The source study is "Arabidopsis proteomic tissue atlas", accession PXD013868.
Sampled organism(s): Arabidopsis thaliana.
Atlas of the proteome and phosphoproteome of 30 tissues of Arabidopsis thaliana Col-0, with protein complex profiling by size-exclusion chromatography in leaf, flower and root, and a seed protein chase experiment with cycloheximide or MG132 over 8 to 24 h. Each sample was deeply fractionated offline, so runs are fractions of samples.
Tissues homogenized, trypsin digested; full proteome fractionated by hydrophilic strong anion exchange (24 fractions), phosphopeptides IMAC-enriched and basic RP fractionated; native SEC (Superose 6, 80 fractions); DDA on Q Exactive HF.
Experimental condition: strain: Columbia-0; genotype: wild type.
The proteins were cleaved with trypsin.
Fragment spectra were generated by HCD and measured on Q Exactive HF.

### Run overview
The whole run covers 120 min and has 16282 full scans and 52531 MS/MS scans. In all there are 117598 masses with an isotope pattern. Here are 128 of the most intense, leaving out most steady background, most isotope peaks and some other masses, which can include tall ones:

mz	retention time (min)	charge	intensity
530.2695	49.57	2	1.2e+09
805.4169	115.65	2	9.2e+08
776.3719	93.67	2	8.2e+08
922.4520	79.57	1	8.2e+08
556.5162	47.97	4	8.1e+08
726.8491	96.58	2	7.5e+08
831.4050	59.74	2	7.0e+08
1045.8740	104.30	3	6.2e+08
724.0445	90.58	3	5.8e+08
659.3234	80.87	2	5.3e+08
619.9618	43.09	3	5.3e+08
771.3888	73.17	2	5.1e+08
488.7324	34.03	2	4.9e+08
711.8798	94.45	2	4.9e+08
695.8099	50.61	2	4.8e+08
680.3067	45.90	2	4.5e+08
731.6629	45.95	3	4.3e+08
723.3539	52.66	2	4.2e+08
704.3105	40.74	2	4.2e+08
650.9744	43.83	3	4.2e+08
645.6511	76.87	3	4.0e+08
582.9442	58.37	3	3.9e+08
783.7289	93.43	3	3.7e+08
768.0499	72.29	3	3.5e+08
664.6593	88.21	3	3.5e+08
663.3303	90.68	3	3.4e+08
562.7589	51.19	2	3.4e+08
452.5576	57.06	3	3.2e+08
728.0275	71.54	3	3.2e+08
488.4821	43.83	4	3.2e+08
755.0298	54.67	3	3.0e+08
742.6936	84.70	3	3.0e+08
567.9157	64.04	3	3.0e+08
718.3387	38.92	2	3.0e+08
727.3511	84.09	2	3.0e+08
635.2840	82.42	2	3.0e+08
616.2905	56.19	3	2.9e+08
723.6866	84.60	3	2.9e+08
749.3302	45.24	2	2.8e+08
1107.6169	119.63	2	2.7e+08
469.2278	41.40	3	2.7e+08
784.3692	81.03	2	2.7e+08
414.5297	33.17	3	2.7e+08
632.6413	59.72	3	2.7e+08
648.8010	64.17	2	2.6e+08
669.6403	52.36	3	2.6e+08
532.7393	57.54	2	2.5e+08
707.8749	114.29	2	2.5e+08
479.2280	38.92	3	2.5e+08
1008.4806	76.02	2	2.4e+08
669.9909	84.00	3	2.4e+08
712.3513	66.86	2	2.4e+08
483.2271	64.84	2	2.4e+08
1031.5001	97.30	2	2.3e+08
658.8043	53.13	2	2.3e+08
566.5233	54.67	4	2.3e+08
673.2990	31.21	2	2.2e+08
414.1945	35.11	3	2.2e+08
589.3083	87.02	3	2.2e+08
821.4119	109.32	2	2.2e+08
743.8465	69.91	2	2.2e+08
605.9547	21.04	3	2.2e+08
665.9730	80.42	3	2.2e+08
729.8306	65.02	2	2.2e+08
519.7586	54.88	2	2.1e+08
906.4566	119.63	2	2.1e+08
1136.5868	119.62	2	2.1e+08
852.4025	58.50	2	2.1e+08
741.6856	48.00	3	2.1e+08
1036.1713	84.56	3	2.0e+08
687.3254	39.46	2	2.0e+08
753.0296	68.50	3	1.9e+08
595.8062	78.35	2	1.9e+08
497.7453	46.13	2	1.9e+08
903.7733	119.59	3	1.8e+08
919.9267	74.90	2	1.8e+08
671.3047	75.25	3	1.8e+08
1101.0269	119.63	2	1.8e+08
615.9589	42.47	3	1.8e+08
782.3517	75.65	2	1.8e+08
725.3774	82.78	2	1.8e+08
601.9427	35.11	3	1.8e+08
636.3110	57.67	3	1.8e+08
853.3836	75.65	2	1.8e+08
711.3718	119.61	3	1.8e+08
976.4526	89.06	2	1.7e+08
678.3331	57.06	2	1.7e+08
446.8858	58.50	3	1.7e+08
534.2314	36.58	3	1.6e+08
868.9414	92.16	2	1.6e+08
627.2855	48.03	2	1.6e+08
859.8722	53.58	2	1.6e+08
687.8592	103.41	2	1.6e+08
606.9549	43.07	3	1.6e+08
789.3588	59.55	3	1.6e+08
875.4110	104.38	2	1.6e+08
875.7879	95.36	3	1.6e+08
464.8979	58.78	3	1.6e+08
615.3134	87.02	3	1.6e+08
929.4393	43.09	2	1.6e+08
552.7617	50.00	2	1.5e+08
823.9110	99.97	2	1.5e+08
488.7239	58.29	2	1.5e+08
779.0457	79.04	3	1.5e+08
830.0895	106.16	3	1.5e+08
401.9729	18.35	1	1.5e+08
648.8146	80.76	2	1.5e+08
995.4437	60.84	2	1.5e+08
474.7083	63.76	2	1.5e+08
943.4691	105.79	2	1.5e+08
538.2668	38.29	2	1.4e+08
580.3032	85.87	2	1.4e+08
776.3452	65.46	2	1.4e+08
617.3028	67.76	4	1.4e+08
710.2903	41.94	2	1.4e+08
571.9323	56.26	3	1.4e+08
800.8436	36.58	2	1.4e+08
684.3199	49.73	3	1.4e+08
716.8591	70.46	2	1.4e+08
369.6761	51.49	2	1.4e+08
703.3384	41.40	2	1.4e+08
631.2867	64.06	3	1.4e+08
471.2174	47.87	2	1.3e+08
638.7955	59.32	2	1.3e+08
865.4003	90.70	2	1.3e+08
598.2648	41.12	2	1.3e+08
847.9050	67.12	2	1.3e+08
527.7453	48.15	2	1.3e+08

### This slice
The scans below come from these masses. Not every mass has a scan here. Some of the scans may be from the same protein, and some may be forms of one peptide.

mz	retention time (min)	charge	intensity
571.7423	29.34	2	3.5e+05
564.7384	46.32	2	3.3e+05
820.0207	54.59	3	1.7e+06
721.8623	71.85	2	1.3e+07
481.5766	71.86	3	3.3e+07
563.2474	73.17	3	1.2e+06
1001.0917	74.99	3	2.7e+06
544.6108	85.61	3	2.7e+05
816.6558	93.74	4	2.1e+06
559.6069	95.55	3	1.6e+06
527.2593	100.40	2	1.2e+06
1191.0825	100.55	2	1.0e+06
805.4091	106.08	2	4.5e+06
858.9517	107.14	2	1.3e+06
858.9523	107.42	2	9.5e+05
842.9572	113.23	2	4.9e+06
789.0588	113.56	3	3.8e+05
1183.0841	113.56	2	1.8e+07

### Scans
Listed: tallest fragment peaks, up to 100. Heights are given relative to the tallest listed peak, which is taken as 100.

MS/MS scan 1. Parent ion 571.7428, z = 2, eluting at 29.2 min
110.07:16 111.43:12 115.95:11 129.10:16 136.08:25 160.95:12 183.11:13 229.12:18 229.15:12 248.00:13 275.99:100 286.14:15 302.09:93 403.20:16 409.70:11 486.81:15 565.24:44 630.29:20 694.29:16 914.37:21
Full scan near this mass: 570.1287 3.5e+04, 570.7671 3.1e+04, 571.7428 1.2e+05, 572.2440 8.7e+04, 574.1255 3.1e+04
Likeliest peptide: LDGYEGGEM[Oxidation]R - 90%
Fragment annotation:
565.24 y5
694.29 y6
914.37 y8
229.12 b2
286.14 b3
630.29 y6-CH4SO
136.08 Y immonium

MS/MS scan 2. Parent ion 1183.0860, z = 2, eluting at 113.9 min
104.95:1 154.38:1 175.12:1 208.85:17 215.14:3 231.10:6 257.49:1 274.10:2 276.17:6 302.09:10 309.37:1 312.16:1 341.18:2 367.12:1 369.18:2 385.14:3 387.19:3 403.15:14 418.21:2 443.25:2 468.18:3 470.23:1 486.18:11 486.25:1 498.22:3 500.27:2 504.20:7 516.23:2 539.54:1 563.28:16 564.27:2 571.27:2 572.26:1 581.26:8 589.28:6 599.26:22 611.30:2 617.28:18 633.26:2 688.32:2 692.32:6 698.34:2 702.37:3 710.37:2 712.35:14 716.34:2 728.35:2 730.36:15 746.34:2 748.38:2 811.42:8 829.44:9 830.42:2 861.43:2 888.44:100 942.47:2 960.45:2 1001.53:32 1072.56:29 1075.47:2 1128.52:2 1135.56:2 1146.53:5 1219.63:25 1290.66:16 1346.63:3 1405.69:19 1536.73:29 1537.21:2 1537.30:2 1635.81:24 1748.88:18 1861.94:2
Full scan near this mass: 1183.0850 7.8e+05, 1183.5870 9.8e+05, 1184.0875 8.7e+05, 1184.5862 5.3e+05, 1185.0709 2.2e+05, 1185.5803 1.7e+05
Likeliest peptide: TEGDTIIVMDAFALPVEGTETR - 99%
Fragment annotation:
175.12 y1
276.17 y2
563.28 y5
692.32 y6
888.44 y8
1001.53 y9
1072.56 y10
1219.63 y11
1290.66 y12
1405.69 y13
1536.73 y14
1635.81 y15
1748.88 y16
231.10 b2
403.15 b4
504.20 b5
617.28 b6
730.36 b7
829.44 b8
1146.53 b11
385.14 b4-H2O
486.18 b5-H2O
599.26 b6-H2O
712.35 b7-H2O
811.42 b8-H2O
942.47 b9-H2O
1128.52 b11-H2O
1346.63 b13-H2O
589.28 a6
702.37 a7
215.14 int. TI
274.10 int. GDT
387.19 int. GDTI
443.25 int. DTII

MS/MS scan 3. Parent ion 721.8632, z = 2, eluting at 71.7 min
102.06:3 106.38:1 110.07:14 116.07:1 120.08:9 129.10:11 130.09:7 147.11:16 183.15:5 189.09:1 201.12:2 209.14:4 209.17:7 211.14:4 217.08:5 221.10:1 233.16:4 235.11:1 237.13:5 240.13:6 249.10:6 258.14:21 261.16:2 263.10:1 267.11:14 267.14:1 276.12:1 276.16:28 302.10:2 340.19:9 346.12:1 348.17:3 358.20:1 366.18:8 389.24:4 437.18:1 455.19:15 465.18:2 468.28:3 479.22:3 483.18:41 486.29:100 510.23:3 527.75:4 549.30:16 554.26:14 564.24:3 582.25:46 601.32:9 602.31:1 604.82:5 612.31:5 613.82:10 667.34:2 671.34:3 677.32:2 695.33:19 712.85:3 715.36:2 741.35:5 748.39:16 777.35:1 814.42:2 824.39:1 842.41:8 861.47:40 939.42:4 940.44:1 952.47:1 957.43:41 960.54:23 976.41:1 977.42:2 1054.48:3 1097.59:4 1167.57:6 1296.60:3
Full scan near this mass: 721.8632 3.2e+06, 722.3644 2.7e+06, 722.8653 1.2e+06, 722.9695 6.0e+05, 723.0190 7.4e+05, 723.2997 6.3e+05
Likeliest peptide: TDEHVLFDPIEK - 99%
Fragment annotation:
147.11 y1
276.16 y2
389.24 y3
486.29 y4
601.32 y5
748.39 y6
861.47 y7
960.54 y8
1097.59 y9
549.30 y9 2+
613.82 y10 2+
671.34 y11 2+
217.08 b2
346.12 b3
483.18 b4
582.25 b5
695.33 b6
842.41 b7
957.43 b8
479.22 b8 2+
1054.48 b9
527.75 b9 2+
1167.57 b10
1296.60 b11
129.10 y1-H2O
130.09 y1-NH3
258.14 y2-H2O
468.28 y4-H2O
604.82 y10-H2O 2+
465.18 b4-H2O
564.24 b5-H2O
677.32 b6-H2O
824.39 b7-H2O
939.42 b8-H2O
189.09 a2
455.19 a4
554.26 a5
667.34 a6
712.85 prec-H2O 2+
183.15 int. PI-CO
209.14 int. HV-CO
211.14 int. PI
233.16 int. LF-CO
235.11 int. FD-CO
237.13 int. HV
249.10 int. EH-H2O
261.16 int. LF
263.10 int. FD
267.11 int. EH
340.19 int. PIE
348.17 int. EHV-H2O
366.18 int. EHV
102.06 E immonium
110.07 H immonium
120.08 F immonium

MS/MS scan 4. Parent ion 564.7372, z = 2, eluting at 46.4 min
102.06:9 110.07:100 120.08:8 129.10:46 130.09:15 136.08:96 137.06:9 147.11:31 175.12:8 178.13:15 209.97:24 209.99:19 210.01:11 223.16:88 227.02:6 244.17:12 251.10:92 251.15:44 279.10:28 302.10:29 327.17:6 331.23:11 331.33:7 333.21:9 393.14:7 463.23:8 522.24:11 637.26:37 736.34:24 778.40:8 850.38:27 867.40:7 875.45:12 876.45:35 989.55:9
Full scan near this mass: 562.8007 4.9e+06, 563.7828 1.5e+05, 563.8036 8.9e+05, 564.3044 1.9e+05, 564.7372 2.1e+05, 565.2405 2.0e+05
Likeliest peptide: DYNVDM[Oxidation]MPK - 60%; else DYNVDMM[Oxidation]PK - 40%
The site of the modification is ambiguous.
Fragment annotation (best match):
147.11 y1
244.17 y2
522.24 y4
637.26 y5
736.34 y6
850.38 y7
279.10 b2
393.14 b3
129.10 y1-H2O
130.09 y1-NH3
251.10 a2
136.08 Y immonium

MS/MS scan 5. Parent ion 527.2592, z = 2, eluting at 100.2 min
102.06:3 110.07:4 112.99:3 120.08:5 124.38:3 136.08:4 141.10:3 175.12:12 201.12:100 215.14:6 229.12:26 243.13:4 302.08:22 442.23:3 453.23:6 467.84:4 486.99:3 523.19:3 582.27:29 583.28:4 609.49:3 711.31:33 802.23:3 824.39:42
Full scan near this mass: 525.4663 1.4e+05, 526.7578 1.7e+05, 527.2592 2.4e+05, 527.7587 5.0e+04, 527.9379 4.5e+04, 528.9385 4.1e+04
Likeliest peptide: EVLEEFMR isolated at M+1 - 65%; else DILEEFMR isolated at M+1 - 30%
Another sequence also explains some of the peaks.
Fragment annotation (best match):
175.12 y1
453.23 y3
582.27 y4
711.31 y5
824.39 y6
229.12 b2
102.06 a1
201.12 a2
215.14 int. LE-CO
243.13 int. LE
120.08 F immonium

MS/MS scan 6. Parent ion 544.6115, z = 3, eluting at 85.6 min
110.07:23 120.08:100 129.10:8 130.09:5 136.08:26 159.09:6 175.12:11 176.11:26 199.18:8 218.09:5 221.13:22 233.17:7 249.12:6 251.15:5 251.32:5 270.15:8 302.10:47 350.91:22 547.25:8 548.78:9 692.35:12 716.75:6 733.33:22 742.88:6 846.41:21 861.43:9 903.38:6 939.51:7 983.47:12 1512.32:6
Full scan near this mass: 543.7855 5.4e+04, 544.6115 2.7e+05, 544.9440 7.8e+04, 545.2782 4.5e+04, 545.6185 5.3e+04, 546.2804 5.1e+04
Likeliest peptide: FTTSVLHLWEQDR - 99%
Fragment annotation:
175.12 y1
547.25 y4
733.33 y5
846.41 y6
983.47 y7
548.78 y8 2+
692.35 y11 2+
742.88 y12 2+
249.12 b2
221.13 a2
251.15 int. LH
110.07 H immonium
120.08 F immonium
159.09 W immonium

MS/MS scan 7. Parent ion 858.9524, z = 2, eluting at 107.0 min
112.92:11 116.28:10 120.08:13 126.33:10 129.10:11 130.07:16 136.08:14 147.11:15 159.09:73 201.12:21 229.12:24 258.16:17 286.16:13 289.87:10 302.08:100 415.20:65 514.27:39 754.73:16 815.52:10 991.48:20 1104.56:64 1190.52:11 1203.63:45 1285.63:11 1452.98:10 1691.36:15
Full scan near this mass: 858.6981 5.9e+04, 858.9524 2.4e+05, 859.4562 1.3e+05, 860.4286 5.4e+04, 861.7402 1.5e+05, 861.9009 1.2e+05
Likeliest peptide: VEWVVLDW[Dioxidation]NVNAIK - 35%
Fragment annotation:
147.11 y1
991.48 y8
1104.56 y9
1203.63 y10
229.12 b2
415.20 b3
514.27 b4
129.10 y1-H2O
201.12 a2
258.16 int. WV-CO
286.16 int. WV
159.09 W immonium

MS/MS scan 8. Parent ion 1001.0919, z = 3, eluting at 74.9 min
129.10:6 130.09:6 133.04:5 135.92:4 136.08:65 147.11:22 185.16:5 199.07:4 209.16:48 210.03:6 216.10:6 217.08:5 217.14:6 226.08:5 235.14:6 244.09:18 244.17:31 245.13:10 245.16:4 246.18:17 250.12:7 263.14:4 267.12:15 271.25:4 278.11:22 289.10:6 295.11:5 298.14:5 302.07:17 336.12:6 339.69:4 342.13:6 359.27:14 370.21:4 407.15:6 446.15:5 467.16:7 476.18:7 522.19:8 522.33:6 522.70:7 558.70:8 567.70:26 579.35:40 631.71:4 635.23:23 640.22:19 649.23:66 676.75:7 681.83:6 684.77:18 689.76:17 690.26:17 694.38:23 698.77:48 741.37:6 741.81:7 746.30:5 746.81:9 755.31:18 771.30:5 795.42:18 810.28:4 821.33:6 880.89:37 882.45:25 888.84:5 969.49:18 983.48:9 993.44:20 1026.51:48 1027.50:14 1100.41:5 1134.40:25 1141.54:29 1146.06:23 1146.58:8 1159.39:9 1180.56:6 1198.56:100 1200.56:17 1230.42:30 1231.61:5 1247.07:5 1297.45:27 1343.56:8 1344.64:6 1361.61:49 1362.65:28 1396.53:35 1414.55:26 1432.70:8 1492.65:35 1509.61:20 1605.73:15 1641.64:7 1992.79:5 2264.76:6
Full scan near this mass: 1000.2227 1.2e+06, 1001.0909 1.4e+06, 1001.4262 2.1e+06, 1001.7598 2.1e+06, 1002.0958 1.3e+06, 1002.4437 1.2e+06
Likeliest peptide: SEC[Carbamidomethyl]HSGSTC[Carbamidomethyl]QYVIMYGDGSSTN[Deamidated]GYLVK - 99%
Fragment annotation:
147.11 y1
246.18 y2
359.27 y3
522.33 y4
579.35 y5
694.38 y6
795.42 y7
882.45 y8
969.49 y9
1026.51 y10
1141.54 y11
1198.56 y12
1361.61 y13
1492.65 y14
1605.73 y15
217.08 b2
1134.40 b10
567.70 b10 2+
1297.45 b11
649.23 b11 2+
1396.53 b12
698.77 b12 2+
1509.61 b13
755.31 b13 2+
129.10 y1-H2O
130.09 y1-NH3
1180.56 y12-H2O
199.07 b2-H2O
640.22 b6-H2O
558.70 b10-H2O 2+
689.76 b12-H2O 2+
690.26 b12-NH3 2+
746.30 b13-H2O 2+
217.14 int. IM-CO
235.14 int. YV-CO
245.13 int. IM
263.14 int. YV
267.12 int. MY-CO
289.10 int. C[Carbamidomethyl]Q
295.11 int. MY
336.12 int. YGD
467.16 int. MYGD
133.04 C(cam) immonium
136.08 Y immonium

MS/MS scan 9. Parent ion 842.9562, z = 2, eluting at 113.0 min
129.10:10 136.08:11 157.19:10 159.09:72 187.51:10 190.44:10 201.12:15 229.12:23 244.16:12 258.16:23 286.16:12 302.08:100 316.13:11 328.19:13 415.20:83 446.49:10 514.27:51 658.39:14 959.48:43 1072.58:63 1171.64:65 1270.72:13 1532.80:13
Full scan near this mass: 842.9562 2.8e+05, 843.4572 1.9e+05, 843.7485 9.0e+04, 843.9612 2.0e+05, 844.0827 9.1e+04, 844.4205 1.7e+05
Likeliest peptide: VEWVVLDWNVNAIK - 90%
Fragment annotation:
658.39 y6
959.48 y8
1072.58 y9
1171.64 y10
1270.72 y11
229.12 b2
415.20 b3
514.27 b4
129.10 y1-H2O
201.12 a2
316.13 int. EW
159.09 W immonium

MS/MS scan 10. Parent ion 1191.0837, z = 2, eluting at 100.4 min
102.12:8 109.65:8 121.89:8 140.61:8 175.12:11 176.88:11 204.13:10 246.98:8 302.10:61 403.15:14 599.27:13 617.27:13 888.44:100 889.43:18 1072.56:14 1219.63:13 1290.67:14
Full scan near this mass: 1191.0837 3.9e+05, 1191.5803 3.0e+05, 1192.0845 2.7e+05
Against scan 2, the neutral mass is about 16.00 Da heavier. Shared peaks include that scan's b4, b6, y1, y8, y10, y11 and y12.
Likeliest peptide: TEGDTIIVM[Oxidation]DAFALPVEGTETR - 90%
Fragment annotation:
175.12 y1
888.44 y8
1072.56 y10
1219.63 y11
1290.67 y12
403.15 b4
617.27 b6
599.27 b6-H2O
302.10 int. EGD

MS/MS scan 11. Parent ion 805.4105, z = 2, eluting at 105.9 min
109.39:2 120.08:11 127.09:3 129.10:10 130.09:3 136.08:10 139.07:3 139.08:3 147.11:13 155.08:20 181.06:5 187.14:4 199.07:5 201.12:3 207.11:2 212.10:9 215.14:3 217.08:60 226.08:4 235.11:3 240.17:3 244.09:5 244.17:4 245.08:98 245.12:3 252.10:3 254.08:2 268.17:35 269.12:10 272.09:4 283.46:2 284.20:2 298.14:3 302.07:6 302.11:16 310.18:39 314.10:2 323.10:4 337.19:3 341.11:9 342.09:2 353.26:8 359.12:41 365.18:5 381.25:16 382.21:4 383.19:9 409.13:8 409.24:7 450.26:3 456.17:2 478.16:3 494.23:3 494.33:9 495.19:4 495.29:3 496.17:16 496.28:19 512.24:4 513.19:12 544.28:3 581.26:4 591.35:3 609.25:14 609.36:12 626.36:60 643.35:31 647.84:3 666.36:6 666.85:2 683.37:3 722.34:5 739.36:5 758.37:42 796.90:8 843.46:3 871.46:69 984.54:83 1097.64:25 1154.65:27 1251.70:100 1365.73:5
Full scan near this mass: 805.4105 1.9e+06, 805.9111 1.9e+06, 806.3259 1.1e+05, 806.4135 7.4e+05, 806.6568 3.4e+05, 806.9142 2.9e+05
Likeliest peptide: DENPGLLLDFSVYK - 99%
Fragment annotation:
147.11 y1
310.18 y2
409.24 y3
496.28 y4
643.35 y5
758.37 y6
871.46 y7
984.54 y8
1097.64 y9
1154.65 y10
1251.70 y11
626.36 y11 2+
1365.73 y12
683.37 y12 2+
245.08 b2
359.12 b3
456.17 b4
513.19 b5
739.36 b7
129.10 y1-H2O
130.09 y1-NH3
341.11 b3-H2O
342.09 b3-NH3
495.19 b5-H2O
496.17 b5-NH3
609.25 b6-NH3
722.34 b7-NH3
217.08 a2
796.90 prec-NH3 2+
127.09 int. PG-CO
155.08 int. PG
207.11 int. FS-CO
212.10 int. NP
226.08 int. EN-H2O
235.11 int. FS
244.09 int. EN
268.17 int. PGL
269.12 int. NPG
284.20 int. GLL
381.25 int. PGLL
382.21 int. NPGL
494.33 int. PGLLL
609.36 int. PGLLLD
120.08 F immonium
136.08 Y immonium

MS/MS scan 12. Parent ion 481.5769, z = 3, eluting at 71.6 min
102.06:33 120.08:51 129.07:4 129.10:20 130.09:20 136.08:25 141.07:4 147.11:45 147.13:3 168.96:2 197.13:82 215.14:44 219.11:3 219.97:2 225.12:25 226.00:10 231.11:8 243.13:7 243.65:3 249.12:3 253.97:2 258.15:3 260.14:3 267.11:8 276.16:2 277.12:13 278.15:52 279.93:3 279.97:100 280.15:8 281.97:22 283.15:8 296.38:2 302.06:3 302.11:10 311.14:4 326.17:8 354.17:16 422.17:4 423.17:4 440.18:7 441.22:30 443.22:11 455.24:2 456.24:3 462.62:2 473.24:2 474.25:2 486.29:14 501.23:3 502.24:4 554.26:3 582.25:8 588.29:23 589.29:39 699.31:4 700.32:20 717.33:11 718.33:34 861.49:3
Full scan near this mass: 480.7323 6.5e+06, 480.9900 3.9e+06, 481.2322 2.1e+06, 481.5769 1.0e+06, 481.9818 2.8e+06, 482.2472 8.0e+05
Same neutral mass as scan 3, in a different charge state and at about the same time. The peaks in common include that scan's b5, y1, y2, y4 and y7.
Likeliest peptide: TDEHVLFDPIEK - 90%
Fragment annotation:
147.11 y1
276.16 y2
486.29 y4
243.65 y4 2+
861.49 y7
582.25 b5
129.10 y1-H2O
130.09 y1-NH3
258.15 y2-H2O
554.26 a5
102.06 E immonium
120.08 F immonium

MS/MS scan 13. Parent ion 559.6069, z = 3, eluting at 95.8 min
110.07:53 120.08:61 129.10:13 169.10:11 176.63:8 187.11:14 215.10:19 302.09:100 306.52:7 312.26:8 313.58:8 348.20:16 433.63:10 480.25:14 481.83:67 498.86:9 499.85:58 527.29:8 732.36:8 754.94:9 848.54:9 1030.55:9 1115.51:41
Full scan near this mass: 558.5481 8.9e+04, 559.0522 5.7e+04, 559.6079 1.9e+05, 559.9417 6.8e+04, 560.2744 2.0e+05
Likeliest peptide: VDPLHPDFFEFTGR - 60%
Fragment annotation:
480.25 y4
1115.51 y9
215.10 b2
187.11 a2
348.20 int. PLH
110.07 H immonium
120.08 F immonium

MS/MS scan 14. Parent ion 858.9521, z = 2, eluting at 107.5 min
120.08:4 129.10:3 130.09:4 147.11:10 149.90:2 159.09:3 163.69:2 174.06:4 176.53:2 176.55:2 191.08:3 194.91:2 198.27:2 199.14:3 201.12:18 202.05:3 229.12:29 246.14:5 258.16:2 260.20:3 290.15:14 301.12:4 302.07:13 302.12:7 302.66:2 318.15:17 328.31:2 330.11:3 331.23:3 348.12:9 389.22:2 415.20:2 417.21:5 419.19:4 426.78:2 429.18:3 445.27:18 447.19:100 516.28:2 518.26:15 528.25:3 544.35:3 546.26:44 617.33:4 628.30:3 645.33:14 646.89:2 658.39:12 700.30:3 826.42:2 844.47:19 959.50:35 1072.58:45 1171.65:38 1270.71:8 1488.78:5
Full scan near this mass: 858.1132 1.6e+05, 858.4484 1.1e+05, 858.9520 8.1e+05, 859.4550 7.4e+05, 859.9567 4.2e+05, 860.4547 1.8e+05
Compared with scan 9, this peptide measures about 31.99 Da heavier. Shared peaks include scan 9's b2, y6, y8, y9, y10 and y11. Shifted by that mass: that scan's b3 to 447.19, b4 to 546.26.
Likeliest peptide: VEW[Dioxidation]VVLDWNVNAIK - 90%
Fragment annotation:
147.11 y1
260.20 y2
331.23 y3
445.27 y4
544.35 y5
658.39 y6
844.47 y7
959.50 y8
1072.58 y9
1171.65 y10
1270.71 y11
1488.78 y12
229.12 b2
447.19 b3
546.26 b4
645.33 b5
129.10 y1-H2O
130.09 y1-NH3
429.18 b3-H2O
528.25 b4-H2O
201.12 a2
419.19 a3
518.26 a4
617.33 a5
199.14 int. VV
290.15 int. W[Dioxidation]V-CO
302.12 int. DW
318.15 int. W[Dioxidation]V
330.11 int. EW[Dioxidation]-H2O
348.12 int. EW[Dioxidation]
415.20 int. LDW
417.21 int. W[Dioxidation]VV
159.09 W immonium

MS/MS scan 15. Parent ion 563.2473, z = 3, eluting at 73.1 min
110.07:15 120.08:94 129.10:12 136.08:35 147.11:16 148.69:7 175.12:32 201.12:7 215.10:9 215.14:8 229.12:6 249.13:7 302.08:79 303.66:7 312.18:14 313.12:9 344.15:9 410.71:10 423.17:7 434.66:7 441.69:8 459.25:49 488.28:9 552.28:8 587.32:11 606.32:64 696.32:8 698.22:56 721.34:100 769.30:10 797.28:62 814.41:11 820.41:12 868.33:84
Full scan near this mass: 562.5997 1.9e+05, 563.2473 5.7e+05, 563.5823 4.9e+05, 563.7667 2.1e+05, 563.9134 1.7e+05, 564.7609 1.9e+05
Likeliest peptide: not identified

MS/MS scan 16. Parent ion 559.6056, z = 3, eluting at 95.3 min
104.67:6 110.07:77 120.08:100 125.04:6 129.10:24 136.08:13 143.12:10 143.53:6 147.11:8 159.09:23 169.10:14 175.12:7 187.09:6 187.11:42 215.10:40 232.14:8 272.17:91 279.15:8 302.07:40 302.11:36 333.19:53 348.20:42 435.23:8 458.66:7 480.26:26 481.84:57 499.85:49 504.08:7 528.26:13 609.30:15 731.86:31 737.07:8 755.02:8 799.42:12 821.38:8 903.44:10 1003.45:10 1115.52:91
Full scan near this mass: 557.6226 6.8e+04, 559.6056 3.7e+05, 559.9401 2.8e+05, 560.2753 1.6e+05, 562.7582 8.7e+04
Likeliest peptide: VDPLHPDFFEFTGR - 99%
Fragment annotation:
175.12 y1
232.14 y2
333.19 y3
480.26 y4
609.30 y5
903.44 y7
1115.52 y9
731.86 y12 2+
215.10 b2
187.11 a2
348.20 int. PLH
110.07 H immonium
120.08 F immonium

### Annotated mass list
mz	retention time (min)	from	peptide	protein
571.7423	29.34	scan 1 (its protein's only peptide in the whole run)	LDGYEGGEM[Oxidation]R	ATM (rests on one peptide)
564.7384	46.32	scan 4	DYNVDM[Oxidation]MPK (site uncertain)	GDI1 (or a close relative)
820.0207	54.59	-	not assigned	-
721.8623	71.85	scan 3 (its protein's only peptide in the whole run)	TDEHVLFDPIEK	At1g43910 (rests on one peptide)
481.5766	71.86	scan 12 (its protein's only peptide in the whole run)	TDEHVLFDPIEK	At1g43910 (rests on one peptide)
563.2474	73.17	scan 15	not assigned	-
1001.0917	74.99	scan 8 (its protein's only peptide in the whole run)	SEC[Carbamidomethyl]HSGSTC[Carbamidomethyl]QYVIMYGDGSSTN[Deamidated]GYLVK	Eukaryotic aspartyl protease family protein (Q9M8R6) (rests on one peptide)
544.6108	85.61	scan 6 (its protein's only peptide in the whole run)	FTTSVLHLWEQDR	hypothetical protein (A0A654ETK0) (rests on one peptide)
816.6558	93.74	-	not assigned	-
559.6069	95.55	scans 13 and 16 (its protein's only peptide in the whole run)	VDPLHPDFFEFTGR	UPL5 (rests on one peptide)
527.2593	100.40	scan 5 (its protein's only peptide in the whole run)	EVLEEFMR isolated at M+1 (uncertain)	GT-3B, if the peptide is right (rests on one peptide)
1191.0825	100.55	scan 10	TEGDTIIVM[Oxidation]DAFALPVEGTETR	CSN5A
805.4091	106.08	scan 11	DENPGLLLDFSVYK	CRK4
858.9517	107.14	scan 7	VEWVVLDW[Dioxidation]NVNAIK (only a guess)	GNAT8, if the peptide is right
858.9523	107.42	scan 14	VEW[Dioxidation]VVLDWNVNAIK	GNAT8
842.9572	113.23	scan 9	VEWVVLDWNVNAIK	GNAT8
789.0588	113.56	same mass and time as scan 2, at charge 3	TEGDTIIVMDAFALPVEGTETR	CSN5A
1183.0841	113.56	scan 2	TEGDTIIVMDAFALPVEGTETR	CSN5A